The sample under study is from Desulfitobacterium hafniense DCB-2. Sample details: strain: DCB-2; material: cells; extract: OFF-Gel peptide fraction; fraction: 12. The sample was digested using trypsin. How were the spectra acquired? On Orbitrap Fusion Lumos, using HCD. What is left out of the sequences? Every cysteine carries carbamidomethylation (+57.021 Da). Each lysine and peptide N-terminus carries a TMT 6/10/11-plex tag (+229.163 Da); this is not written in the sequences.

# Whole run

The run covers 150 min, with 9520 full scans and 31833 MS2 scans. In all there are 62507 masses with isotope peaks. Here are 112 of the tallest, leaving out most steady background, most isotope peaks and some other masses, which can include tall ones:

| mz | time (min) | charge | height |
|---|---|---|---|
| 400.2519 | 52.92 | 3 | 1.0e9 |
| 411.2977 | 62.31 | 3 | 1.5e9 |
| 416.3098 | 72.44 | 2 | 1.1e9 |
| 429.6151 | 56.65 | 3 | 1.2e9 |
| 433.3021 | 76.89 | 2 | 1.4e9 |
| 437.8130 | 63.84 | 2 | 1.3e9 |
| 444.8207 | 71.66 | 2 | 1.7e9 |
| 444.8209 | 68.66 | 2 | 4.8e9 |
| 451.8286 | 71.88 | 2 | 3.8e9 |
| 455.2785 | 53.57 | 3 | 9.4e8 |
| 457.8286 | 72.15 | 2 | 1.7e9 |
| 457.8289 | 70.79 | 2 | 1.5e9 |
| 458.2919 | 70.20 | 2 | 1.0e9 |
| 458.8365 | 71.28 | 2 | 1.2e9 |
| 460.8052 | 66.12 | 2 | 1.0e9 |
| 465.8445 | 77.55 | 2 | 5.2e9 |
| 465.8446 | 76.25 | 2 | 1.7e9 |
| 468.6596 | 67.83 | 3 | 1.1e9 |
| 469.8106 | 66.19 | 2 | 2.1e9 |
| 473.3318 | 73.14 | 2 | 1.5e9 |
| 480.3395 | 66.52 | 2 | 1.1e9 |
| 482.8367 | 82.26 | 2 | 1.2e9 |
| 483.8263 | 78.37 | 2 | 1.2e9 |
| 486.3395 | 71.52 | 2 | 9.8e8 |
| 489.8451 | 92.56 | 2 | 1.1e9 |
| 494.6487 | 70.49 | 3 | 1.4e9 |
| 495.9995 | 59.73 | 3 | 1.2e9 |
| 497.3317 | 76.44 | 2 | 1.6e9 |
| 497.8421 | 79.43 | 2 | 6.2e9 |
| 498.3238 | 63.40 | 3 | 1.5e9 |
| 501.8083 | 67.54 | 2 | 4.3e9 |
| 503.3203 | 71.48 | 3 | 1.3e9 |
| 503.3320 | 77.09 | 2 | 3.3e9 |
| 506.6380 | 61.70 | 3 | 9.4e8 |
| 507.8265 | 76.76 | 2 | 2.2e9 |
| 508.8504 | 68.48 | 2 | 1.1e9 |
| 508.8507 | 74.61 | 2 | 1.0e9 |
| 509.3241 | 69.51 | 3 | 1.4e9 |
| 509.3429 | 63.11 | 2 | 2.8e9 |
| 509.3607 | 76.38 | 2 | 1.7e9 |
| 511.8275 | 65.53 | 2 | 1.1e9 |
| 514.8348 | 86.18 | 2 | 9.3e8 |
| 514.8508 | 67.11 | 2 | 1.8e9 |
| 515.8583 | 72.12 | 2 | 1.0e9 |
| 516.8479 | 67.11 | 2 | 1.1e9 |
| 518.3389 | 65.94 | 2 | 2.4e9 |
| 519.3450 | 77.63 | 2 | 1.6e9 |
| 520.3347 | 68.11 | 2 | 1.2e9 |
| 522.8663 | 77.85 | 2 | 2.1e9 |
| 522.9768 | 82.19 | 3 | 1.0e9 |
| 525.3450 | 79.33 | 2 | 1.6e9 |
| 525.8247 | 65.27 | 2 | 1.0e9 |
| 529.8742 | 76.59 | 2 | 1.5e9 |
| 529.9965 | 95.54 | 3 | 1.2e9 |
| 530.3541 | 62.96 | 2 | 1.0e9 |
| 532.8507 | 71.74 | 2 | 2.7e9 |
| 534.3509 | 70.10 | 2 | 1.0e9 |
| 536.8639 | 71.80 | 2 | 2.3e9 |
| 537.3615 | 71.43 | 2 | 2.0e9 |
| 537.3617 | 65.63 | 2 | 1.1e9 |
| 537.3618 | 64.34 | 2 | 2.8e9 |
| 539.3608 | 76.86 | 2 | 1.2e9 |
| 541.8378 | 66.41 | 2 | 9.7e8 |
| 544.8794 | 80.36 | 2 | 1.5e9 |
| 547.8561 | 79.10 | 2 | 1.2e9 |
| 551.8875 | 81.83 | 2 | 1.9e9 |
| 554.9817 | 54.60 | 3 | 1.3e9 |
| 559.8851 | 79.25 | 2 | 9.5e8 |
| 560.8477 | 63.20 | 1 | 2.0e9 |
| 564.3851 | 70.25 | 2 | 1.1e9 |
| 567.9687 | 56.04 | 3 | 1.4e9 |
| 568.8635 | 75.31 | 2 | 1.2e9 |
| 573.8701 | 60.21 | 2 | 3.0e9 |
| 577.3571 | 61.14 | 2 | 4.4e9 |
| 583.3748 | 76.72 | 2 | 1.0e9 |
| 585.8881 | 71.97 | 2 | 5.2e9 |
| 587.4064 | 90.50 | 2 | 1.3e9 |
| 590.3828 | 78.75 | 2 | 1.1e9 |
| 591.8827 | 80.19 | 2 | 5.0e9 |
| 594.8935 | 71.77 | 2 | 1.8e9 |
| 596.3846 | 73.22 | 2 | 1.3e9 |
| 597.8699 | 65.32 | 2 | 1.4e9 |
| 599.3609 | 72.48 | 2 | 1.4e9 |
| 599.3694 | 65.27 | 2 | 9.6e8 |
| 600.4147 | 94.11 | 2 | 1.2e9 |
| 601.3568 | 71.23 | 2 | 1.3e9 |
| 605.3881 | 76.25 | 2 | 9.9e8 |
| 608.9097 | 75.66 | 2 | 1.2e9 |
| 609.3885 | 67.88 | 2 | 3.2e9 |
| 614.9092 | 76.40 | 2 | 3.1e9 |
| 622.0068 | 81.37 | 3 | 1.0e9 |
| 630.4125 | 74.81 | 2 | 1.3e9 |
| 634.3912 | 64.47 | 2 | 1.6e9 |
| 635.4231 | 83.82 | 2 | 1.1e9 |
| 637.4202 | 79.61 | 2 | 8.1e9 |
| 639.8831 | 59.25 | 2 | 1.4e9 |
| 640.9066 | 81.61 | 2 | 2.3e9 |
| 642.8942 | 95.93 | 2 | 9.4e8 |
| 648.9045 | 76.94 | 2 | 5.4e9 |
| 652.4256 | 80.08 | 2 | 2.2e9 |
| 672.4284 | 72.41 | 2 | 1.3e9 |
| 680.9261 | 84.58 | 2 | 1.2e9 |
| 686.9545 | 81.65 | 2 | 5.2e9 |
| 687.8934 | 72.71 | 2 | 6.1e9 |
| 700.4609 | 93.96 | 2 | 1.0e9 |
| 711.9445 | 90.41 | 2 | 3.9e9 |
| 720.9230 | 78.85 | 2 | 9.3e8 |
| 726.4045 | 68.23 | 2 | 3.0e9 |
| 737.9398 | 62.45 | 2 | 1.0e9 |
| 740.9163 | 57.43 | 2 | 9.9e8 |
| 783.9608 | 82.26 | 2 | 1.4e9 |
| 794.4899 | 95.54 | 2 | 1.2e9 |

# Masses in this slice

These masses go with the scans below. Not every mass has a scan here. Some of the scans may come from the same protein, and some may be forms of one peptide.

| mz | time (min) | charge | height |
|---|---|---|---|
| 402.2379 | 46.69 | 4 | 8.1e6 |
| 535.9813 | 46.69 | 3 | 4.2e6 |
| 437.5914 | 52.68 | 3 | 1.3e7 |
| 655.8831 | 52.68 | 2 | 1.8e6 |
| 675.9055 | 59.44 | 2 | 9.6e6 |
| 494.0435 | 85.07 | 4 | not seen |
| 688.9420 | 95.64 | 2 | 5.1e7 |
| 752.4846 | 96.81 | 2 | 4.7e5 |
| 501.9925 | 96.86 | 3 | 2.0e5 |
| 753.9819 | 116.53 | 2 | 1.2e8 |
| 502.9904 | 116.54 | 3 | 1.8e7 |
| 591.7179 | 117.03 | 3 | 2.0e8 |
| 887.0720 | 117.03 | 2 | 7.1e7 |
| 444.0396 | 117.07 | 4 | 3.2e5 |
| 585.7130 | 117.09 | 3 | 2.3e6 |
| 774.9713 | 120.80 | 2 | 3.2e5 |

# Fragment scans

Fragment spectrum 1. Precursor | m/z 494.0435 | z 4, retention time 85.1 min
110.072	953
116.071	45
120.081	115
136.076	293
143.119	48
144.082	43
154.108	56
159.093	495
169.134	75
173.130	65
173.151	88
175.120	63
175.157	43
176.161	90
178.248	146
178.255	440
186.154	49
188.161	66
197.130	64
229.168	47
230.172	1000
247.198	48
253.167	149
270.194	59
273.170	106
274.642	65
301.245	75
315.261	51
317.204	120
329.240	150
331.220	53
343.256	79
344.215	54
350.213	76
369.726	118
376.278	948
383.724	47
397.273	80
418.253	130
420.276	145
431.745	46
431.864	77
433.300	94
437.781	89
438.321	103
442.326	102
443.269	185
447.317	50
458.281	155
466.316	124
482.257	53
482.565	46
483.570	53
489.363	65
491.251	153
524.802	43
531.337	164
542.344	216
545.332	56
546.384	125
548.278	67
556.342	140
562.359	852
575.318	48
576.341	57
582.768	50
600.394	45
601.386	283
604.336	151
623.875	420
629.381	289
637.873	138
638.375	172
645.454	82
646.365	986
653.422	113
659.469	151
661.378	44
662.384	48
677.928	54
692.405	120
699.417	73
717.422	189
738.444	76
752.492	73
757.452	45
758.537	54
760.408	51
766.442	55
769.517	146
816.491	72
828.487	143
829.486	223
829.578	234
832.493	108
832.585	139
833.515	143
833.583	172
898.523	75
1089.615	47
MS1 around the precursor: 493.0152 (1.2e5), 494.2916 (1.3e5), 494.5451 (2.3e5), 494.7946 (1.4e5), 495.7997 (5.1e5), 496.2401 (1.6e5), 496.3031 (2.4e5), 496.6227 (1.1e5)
Match: STLDLRPVYHWK
Est. probability: 98%
Close rivals: none
Peak labels:
110.07  H immonium
136.08  Y immonium
159.09  W immonium
230.17  tag ion
273.17  y2-NH3++
317.20  b1
350.21  y3++
376.28  y1
418.25  b2
431.75  y4++
443.27  y8+++
458.28  b6++
466.32  internal LRPV
531.34  b3
545.33  y2-NH3
556.34  b8++
562.36  y2
637.87  b9++
638.38  b9++ isotope
646.37  b4
699.42  y3
898.52  b6-NH3

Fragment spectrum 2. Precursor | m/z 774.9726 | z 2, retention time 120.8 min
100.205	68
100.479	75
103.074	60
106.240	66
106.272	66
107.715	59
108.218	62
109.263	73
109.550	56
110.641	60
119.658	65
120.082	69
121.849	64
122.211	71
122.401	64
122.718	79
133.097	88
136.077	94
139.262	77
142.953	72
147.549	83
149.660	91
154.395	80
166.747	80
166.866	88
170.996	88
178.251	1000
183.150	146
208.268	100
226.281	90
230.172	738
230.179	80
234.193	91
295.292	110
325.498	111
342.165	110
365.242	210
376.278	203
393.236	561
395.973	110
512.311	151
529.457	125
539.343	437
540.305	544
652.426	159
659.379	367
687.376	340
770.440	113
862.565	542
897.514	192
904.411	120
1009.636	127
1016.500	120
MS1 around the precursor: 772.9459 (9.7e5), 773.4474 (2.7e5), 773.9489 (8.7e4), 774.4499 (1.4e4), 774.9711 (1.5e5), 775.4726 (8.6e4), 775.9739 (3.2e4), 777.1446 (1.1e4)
Match: YFFPLIYK
Est. probability: 99%
Close rivals: none
Peak labels:
120.08  F immonium
136.08  Y immonium
230.17  tag ion
365.24  a1
376.28  y1
393.24  b1
512.31  a2
539.34  y2
540.31  b2
652.43  y3
659.38  a3
687.38  b3
862.57  y5
897.51  b5
1009.64  y6

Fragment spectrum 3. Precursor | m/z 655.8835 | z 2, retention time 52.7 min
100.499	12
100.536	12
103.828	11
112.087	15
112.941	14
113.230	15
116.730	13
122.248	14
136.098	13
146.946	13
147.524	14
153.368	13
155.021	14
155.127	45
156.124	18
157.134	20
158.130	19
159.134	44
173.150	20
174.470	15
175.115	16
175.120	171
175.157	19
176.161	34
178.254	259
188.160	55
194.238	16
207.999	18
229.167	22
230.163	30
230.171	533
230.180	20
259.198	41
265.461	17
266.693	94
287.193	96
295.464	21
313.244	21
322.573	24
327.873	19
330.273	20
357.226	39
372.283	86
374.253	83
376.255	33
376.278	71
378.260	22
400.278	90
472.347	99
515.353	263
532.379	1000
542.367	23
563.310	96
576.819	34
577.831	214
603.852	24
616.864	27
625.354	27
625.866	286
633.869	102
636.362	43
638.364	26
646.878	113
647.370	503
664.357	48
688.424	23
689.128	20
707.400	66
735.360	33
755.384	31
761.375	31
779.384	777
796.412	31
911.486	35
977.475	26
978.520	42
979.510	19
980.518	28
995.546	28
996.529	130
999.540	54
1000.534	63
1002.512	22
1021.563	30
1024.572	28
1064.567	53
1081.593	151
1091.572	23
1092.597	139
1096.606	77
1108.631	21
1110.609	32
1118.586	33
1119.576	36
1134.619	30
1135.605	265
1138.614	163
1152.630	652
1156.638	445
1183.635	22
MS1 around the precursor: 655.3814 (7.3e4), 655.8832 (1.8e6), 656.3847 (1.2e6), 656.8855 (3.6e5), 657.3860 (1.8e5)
Match: GLM(diox)TDKR
Est. probability: 90%
Close rivals: none
Peak labels:
112.09  R-NH3 immonium
175.12  y1
230.17  tag ion
259.20  a1
287.19  b1
372.28  a2
400.28  b2
515.35  y2-NH3
532.38  y2
563.31  b3
636.36  a4
646.88  parent-H2O++
647.37  parent-NH3++
664.36  b4
761.38  b5-H2O
779.38  b5
911.49  y5
1024.57  y6

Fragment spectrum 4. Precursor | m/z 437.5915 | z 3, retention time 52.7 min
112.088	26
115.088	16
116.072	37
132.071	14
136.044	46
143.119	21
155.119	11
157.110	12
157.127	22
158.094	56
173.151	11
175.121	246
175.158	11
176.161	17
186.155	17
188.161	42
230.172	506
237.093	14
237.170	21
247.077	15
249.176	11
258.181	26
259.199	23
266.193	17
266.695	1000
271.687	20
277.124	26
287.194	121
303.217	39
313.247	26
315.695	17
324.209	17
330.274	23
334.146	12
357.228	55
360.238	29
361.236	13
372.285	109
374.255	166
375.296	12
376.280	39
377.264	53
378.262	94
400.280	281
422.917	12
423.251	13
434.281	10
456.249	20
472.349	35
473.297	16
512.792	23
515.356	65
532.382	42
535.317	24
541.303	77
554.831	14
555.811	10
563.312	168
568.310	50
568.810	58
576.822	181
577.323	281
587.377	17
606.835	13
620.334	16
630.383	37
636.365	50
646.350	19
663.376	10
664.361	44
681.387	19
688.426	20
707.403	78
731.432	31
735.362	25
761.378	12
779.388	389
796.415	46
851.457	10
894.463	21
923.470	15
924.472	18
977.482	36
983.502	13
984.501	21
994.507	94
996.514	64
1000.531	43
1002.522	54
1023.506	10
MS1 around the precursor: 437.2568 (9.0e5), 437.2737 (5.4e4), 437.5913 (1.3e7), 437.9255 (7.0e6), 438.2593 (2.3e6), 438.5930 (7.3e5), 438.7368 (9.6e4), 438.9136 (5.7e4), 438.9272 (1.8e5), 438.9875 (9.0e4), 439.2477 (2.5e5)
The same neutral mass as scan 3, at another charge and at about the same time. The peaks in common include scan 3's b1, b2, b3, b4, b5, y1 and y2.
Match: GLM(diox)TDKR
Est. probability: 90%
Close rivals: none
Peak labels:
112.09  R-NH3 immonium
157.11  y1-H2O
158.09  y1-NH3
175.12  y1
230.17  tag ion
258.18  y2-NH3++
259.20  a1
266.70  y2++
277.12  internal LM(diox)
287.19  b1
315.70  y3-NH3++
324.21  y3++
372.29  a2
400.28  b2
456.25  y5++
473.30  internal DK
512.79  y6++
515.36  y2-NH3
532.38  y2
535.32  a3
563.31  b3
630.38  y3-NH3
636.37  a4
646.35  b4-H2O
664.36  b4
731.43  y4-NH3
761.38  b5-H2O
779.39  b5
894.46  y5-NH3

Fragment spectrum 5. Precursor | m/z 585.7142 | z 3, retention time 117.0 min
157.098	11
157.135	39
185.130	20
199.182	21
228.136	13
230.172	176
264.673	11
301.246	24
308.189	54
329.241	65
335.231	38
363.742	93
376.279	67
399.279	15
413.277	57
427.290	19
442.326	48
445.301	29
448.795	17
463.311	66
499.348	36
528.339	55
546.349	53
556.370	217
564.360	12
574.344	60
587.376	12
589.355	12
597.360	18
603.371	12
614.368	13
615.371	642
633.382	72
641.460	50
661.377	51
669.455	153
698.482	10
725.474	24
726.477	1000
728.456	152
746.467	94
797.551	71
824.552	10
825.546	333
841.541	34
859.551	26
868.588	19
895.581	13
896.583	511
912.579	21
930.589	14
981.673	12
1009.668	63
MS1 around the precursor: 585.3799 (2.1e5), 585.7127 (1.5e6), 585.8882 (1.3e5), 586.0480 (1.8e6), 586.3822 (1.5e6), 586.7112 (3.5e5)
Match: VLGGLGVAILST(-h2o)SK
Est. probability: 65%
Close rivals: VLGGLGVAILS(-h2o)TSK - 10%; VLGGLGVAILSTS(-h2o)K - 10%
Peak labels under the best match:
157.10  internal GV
157.14  internal AI-CO
185.13  internal AI
228.14  internal LGG
230.17  tag ion
264.67  y3-H2O++
301.25  a1
308.19  y4-H2O++
329.24  b1
376.28  y1
442.33  b2
445.30  y2-H2O
463.31  y2
499.35  b3
528.34  y3-H2O
546.35  y3
556.37  b4
615.37  y4-H2O
633.38  y4
641.46  a5
669.46  b5
698.48  a6
726.48  b6
728.46  y5-H2O
746.47  y5
797.55  a7
825.55  b7
841.54  y6-H2O
859.55  y6
868.59  a8
896.58  b8
912.58  y7-H2O
930.59  y7
981.67  a9
1009.67  b9

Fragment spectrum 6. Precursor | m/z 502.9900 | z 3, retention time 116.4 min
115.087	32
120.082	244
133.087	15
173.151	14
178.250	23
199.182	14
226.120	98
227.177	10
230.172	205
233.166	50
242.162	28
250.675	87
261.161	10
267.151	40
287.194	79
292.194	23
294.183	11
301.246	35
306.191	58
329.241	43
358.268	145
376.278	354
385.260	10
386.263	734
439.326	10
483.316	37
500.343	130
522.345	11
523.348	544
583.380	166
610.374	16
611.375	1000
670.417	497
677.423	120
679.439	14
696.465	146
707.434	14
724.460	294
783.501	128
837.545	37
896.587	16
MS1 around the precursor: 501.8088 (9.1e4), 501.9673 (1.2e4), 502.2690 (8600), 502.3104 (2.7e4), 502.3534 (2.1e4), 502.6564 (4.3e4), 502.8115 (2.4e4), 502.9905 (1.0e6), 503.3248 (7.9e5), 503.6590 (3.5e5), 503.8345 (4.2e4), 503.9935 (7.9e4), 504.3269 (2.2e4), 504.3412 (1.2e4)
Match: GVPQILFFK
Est. probability: 99%
Close rivals: none
Peak labels:
120.08  F immonium
199.18  internal IL-CO
226.12  internal PQ
227.18  internal IL
230.17  tag ion
233.17  internal LF-CO
261.16  internal LF
287.19  b1
358.27  a2
376.28  y1
386.26  b2
483.32  b3
523.35  y2
583.38  a4
611.38  b4
670.42  y3
696.47  a5
707.43  b5-NH3
724.46  b5
783.50  y4
837.55  b6
896.59  y5

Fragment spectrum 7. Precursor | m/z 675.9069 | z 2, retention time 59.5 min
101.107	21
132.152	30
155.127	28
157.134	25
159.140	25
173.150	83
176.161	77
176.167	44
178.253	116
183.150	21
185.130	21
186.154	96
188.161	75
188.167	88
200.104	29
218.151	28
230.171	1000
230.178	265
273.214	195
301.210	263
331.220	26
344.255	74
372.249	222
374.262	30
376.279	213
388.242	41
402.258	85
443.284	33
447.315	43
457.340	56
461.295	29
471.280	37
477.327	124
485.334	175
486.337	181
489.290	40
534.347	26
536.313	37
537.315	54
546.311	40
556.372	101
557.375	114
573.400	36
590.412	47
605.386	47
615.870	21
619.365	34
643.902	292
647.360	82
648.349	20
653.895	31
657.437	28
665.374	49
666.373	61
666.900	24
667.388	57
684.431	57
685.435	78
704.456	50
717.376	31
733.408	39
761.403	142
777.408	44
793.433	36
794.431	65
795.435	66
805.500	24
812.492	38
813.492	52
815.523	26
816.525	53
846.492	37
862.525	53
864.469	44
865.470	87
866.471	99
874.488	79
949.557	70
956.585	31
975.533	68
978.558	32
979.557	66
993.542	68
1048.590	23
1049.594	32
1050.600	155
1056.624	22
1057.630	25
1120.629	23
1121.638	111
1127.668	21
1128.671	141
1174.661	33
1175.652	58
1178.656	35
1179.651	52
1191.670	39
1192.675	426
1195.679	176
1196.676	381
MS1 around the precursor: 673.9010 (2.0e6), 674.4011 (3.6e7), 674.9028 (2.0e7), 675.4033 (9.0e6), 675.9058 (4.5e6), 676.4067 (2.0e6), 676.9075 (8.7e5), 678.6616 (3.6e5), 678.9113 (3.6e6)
Match: ATSGTNLTK
Est. probability: 99%
Close rivals: none
Peak labels:
230.17  tag ion
273.21  a1
301.21  b1
374.26  a2
376.28  y1
402.26  b2
461.30  a3
471.28  b3-H2O
477.33  y2
489.29  b3
546.31  b4
590.41  y3
619.37  a5
647.36  b5
666.90  parent-H2O++
667.39  parent-NH3++
704.46  y4
733.41  a6
761.40  b6
805.50  y5
846.49  a7
862.53  y6
874.49  b7
949.56  y7
975.53  b8
1050.60  y8
Likely co-fragmented peptide: AALAQQCK, 2+, precursor 674.40. Ions: b2 372.25, b3 485.33, y2 536.31, b4 556.37, b5 684.43, b6 812.49

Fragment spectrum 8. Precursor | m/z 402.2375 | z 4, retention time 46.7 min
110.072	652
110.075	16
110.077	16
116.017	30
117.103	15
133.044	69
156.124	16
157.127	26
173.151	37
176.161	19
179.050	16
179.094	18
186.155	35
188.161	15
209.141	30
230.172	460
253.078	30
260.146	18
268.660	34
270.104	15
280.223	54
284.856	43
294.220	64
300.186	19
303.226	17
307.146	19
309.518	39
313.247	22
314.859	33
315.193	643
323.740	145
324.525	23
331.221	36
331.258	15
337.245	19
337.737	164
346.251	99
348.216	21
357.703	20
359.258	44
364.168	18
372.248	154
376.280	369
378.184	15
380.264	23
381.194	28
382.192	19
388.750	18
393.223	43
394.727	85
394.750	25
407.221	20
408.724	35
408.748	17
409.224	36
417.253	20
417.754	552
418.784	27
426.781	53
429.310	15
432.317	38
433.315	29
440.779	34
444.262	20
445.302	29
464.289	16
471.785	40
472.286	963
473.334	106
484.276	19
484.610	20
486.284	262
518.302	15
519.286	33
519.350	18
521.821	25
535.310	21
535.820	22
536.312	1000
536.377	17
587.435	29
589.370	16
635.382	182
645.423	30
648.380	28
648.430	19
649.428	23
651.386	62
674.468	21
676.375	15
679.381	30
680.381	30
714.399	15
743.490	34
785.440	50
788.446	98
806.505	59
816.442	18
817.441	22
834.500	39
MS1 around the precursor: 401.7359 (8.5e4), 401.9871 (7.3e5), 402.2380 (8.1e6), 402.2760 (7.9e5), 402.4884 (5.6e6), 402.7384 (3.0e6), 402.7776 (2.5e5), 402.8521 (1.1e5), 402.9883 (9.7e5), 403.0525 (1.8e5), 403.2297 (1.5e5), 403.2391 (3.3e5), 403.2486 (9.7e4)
Match: KSCHVCK
Est. probability: 99%
Close rivals: none
Peak labels:
110.07  H immonium
133.04  C(cam) immonium
230.17  tag ion
260.15  y2-NH3++
268.66  y2++
294.22  b1++
324.53  b4+++
337.74  b2++
376.28  y1
408.75  b3-H2O++
417.75  b3++
486.28  b4++
518.30  y2-H2O
519.29  y2-NH3
535.82  b5++
536.31  y2
587.44  b1
635.38  y3
674.47  b2
806.51  a3
834.50  b3

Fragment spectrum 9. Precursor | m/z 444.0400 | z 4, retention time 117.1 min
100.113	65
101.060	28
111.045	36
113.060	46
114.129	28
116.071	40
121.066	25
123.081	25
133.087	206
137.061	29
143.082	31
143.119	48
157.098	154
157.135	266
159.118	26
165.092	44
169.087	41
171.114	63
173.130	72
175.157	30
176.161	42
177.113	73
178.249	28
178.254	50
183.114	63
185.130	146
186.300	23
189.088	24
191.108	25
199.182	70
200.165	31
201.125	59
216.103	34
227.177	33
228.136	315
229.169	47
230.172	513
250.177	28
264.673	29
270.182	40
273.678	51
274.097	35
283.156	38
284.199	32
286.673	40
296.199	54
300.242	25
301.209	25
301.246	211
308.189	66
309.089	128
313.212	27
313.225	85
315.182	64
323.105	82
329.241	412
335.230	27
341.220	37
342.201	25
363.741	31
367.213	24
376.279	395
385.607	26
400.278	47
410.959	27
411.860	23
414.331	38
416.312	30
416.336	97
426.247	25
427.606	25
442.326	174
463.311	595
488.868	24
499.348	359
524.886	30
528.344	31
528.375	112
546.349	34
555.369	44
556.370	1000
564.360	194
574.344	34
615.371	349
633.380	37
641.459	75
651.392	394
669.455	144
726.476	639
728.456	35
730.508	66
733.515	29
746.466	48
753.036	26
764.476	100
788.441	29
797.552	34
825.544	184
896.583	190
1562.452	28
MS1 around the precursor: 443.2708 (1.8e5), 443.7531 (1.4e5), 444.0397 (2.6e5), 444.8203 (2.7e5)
Match: VLGGLGVAILSTSK
Est. probability: 99%
Close rivals: none
Peak labels:
143.12  internal LG-CO
157.10  internal GV
157.14  internal AI-CO
171.11  internal LG
173.13  internal LS-CO
183.11  internal LS-H2O
185.13  internal AI
189.09  internal ST
199.18  internal IL-CO
201.13  internal LS
227.18  internal IL
228.14  internal LGG
230.17  tag ion
270.18  internal LGV
273.68  y3-H2O++
284.20  internal VAI
301.25  a1
329.24  b1
341.22  internal LGGL
376.28  y1
414.33  a2
442.33  b2
463.31  y2
499.35  b3
528.38  a4
546.35  y3-H2O
556.37  b4
564.36  y3
633.38  y4-H2O
641.46  a5
651.39  y4
669.46  b5
726.48  b6
746.47  y5-H2O
764.48  y5
797.55  a7
825.54  b7
896.58  b8

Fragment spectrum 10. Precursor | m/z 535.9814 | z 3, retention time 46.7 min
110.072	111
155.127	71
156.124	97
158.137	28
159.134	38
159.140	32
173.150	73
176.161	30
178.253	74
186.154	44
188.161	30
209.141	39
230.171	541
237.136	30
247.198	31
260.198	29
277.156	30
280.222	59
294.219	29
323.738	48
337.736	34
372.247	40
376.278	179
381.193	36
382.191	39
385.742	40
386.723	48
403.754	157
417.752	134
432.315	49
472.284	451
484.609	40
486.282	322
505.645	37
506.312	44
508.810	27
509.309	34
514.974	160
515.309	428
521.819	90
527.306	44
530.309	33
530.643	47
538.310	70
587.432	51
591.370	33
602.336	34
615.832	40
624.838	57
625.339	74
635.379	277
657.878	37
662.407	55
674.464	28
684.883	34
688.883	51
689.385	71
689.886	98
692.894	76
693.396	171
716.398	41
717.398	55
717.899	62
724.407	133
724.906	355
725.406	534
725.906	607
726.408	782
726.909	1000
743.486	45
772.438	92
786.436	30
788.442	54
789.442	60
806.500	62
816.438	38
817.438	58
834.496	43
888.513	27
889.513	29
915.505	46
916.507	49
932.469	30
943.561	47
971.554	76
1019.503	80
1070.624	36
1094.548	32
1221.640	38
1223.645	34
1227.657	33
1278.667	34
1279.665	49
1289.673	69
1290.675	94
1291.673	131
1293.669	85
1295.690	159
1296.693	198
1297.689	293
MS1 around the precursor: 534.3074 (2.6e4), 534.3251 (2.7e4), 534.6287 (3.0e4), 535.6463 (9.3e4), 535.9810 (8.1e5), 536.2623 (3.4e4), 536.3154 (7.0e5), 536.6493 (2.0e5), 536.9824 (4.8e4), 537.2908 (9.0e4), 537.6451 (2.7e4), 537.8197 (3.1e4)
Same neutral mass as scan 8, at another charge and at about the same time. Shared peaks include scan 8's b1++, b2, b2++, b3, b3++, b4++, y1 and y3.
Match: KSCHVCK
Est. probability: 99%
Close rivals: none
Peak labels:
110.07  H immonium
230.17  tag ion
294.22  b1++
337.74  b2++
376.28  y1
386.72  y4++
417.75  b3++
486.28  b4++
527.31  b5-NH3++
530.31  parent-NH3+++
530.64  parent-NH3+++ isotope
587.43  b1
615.83  b6++
635.38  y3
674.46  b2
772.44  y4
806.50  a3
834.50  b3
932.47  y5
943.56  a4
971.55  b4
1019.50  y6
1070.62  b5

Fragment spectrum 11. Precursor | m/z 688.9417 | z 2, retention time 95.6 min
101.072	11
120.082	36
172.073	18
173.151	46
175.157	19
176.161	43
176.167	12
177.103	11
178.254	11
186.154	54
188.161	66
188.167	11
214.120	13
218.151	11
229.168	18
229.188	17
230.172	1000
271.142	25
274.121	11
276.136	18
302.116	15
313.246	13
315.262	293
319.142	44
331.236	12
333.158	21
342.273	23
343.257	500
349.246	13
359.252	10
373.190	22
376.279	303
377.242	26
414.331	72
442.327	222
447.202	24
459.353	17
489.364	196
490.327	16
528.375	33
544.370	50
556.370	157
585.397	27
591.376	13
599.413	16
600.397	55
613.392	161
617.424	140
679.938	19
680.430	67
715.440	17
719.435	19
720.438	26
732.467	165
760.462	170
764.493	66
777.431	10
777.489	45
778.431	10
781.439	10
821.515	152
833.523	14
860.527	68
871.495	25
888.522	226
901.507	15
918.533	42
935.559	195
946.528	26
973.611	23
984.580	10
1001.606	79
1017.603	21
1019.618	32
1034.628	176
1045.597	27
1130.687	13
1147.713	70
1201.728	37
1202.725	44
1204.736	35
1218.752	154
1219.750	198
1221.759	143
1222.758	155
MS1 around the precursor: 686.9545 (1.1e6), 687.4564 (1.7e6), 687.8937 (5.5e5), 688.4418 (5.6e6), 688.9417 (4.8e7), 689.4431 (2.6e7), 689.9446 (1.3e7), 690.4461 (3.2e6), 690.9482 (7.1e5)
Match: LVNGFQLK
Est. probability: 99%
Close rivals: none
Peak labels:
101.07  Q immonium
120.08  F immonium
172.07  internal NG
214.12  internal VN
230.17  tag ion
271.14  internal VNG
276.14  internal FQ
315.26  a1
319.14  internal NGF
333.16  internal GFQ
343.26  b1
359.25  y1-NH3
376.28  y1
414.33  a2
442.33  b2
447.20  internal NGFQ
489.36  y2
528.38  a3
556.37  b3
585.40  a4
599.41  y3-H2O
600.40  y3-NH3
613.39  b4
617.42  y3
679.94  parent-H2O++
680.43  parent-NH3++
732.47  a5
760.46  b5
764.49  y4
821.52  y5
860.53  a6
871.50  b6-NH3
888.52  b6
918.53  y6-NH3
935.56  y6
973.61  a7
984.58  b7-NH3
1001.61  b7
1017.60  y7-NH3
1034.63  y7

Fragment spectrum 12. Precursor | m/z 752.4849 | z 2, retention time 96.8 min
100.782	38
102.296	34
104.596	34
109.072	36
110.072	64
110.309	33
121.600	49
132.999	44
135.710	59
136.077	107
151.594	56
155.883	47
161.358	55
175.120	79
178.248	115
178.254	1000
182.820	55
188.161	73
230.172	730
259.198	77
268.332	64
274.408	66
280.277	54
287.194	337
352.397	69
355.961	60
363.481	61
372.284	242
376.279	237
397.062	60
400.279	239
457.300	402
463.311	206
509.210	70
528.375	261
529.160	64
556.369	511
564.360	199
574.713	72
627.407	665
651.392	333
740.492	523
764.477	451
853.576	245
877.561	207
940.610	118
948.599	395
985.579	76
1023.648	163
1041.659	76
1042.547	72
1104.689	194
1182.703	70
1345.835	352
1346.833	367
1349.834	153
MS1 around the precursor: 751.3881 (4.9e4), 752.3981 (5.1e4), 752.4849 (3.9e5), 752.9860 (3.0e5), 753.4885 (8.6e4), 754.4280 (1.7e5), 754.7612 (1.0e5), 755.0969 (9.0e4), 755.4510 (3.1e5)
Relative to scan 9, this peptide measures about 269.18 Da lighter. The peaks in common include that scan's y1, y2, y3, y4 and y5. Shifted by that mass: that scan's b4 to 287.19 (b1 here), b5 to 400.28 (b2 here), b6 to 457.30 (b3 here), b7 to 556.37 (b4 here), b8 to 627.41 (b5 here).
Match: GLGVAILSTSK
Est. probability: 99%
Close rivals: none
Peak labels:
230.17  tag ion
259.20  a1
287.19  b1
372.28  a2
376.28  y1
400.28  b2
457.30  b3
463.31  y2
528.38  a4
556.37  b4
564.36  y3
627.41  b5
651.39  y4
740.49  b6
764.48  y5
853.58  b7
877.56  y6
940.61  b8
948.60  y7
1023.65  b9-H2O
1041.66  b9
1104.69  y9

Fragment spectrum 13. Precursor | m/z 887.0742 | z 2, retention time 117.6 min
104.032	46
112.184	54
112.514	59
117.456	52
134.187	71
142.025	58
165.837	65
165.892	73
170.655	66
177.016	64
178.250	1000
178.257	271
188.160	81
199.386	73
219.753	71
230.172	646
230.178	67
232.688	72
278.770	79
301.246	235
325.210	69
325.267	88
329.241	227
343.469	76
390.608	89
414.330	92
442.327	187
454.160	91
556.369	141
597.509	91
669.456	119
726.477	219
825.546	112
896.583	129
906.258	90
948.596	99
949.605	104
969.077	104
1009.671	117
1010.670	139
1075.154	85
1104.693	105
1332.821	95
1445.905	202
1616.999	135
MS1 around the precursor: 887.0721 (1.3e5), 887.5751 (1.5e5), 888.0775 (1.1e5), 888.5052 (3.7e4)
The same neutral mass as scan 9, at another charge and at about the same time. Shared peaks include scan 9's b1, b2, b4, b5, b6, b7 and b8.
Match: VLGGLGVAILSTSK
Est. probability: 99%
Close rivals: none
Peak labels:
230.17  tag ion
301.25  a1
329.24  b1
414.33  a2
442.33  b2
556.37  b4
669.46  b5
726.48  b6
825.55  b7
896.58  b8
948.60  y7
949.61  y7 isotope
1009.67  b9
1010.67  b9 isotope
1104.69  y9

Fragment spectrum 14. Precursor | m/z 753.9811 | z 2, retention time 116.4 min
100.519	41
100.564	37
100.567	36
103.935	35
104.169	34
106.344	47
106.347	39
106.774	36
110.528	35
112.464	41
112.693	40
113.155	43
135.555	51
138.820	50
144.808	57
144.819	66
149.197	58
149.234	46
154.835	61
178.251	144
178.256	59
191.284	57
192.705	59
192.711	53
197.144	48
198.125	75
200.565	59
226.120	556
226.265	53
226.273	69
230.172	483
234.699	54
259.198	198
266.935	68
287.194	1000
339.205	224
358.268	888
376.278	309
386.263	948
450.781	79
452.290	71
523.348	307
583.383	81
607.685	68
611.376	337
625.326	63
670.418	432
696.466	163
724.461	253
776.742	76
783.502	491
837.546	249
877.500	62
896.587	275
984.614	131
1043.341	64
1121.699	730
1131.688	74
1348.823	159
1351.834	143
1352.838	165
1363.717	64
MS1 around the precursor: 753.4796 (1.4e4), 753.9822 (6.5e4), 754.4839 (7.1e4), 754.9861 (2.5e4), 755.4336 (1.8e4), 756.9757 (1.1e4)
The same neutral mass as scan 6, in a different charge state and at about the same time. The peaks in common include scan 6's b4, b5, b6, y1, y2, y3, y4 and y5.
Match: GVPQILFFK
Est. probability: 99%
Close rivals: none
Peak labels:
198.13  internal PQ-CO
226.12  internal PQ
230.17  tag ion
259.20  a1
287.19  b1
339.21  internal PQI
358.27  a2
376.28  y1
386.26  b2
452.29  internal PQIL
523.35  y2
583.38  a4
611.38  b4
670.42  y3
696.47  a5
724.46  b5
783.50  y4
837.55  b6
896.59  y5
984.61  b7
1121.70  y7
1131.69  b8

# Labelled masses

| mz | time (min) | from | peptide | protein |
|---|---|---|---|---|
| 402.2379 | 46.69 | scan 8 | KSCHVCK | Thioredoxin domain protein (B8G0P0) |
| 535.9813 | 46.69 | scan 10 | KSCHVCK | Thioredoxin domain protein (B8G0P0) |
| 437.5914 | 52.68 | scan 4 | GLM(diox)TDKR | rpsH |
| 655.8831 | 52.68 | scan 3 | GLM(diox)TDKR | rpsH |
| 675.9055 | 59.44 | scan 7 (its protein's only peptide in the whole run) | ATSGTNLTK | Na/Pi-cotransporter II-related protein (B8FZF8) (rests on one peptide) |
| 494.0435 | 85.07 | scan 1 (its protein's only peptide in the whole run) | STLDLRPVYHWK | Transposase IS1634 family protein (B8FNX6) (rests on one peptide) |
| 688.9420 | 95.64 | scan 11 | LVNGFQLK | hfq |
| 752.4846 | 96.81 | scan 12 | GLGVAILSTSK | rpsH |
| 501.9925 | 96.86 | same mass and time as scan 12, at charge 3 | GLGVAILSTSK | rpsH |
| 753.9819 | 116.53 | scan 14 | GVPQILFFK | Thioredoxin domain protein (B8G0P0) |
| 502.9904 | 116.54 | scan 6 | GVPQILFFK | Thioredoxin domain protein (B8G0P0) |
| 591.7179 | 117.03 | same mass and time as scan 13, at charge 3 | VLGGLGVAILSTSK | rpsH |
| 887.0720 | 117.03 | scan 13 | VLGGLGVAILSTSK | rpsH |
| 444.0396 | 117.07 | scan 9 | VLGGLGVAILSTSK | rpsH |
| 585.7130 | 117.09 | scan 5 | VLGGLGVAILST(-h2o)SK (site uncertain) | rpsH |
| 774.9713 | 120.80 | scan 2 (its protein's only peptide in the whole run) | YFFPLIYK | Glycosyl transferase family 2 (B8FZG2) (rests on one peptide) |

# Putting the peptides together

- Scans 3, 4, 5, 9, 12 and 13: 3 peptides of Small ribosomal subunit protein uS8 (rpsH, B8G1Y0). These scans cover residues 97-117 of its 132 residues.
- Scans 6, 8, 10 and 14: 2 peptides of Thioredoxin domain protein (Dhaf_0241, B8G0P0). These scans cover residues 29-35 and 73-81 of its 107 residues.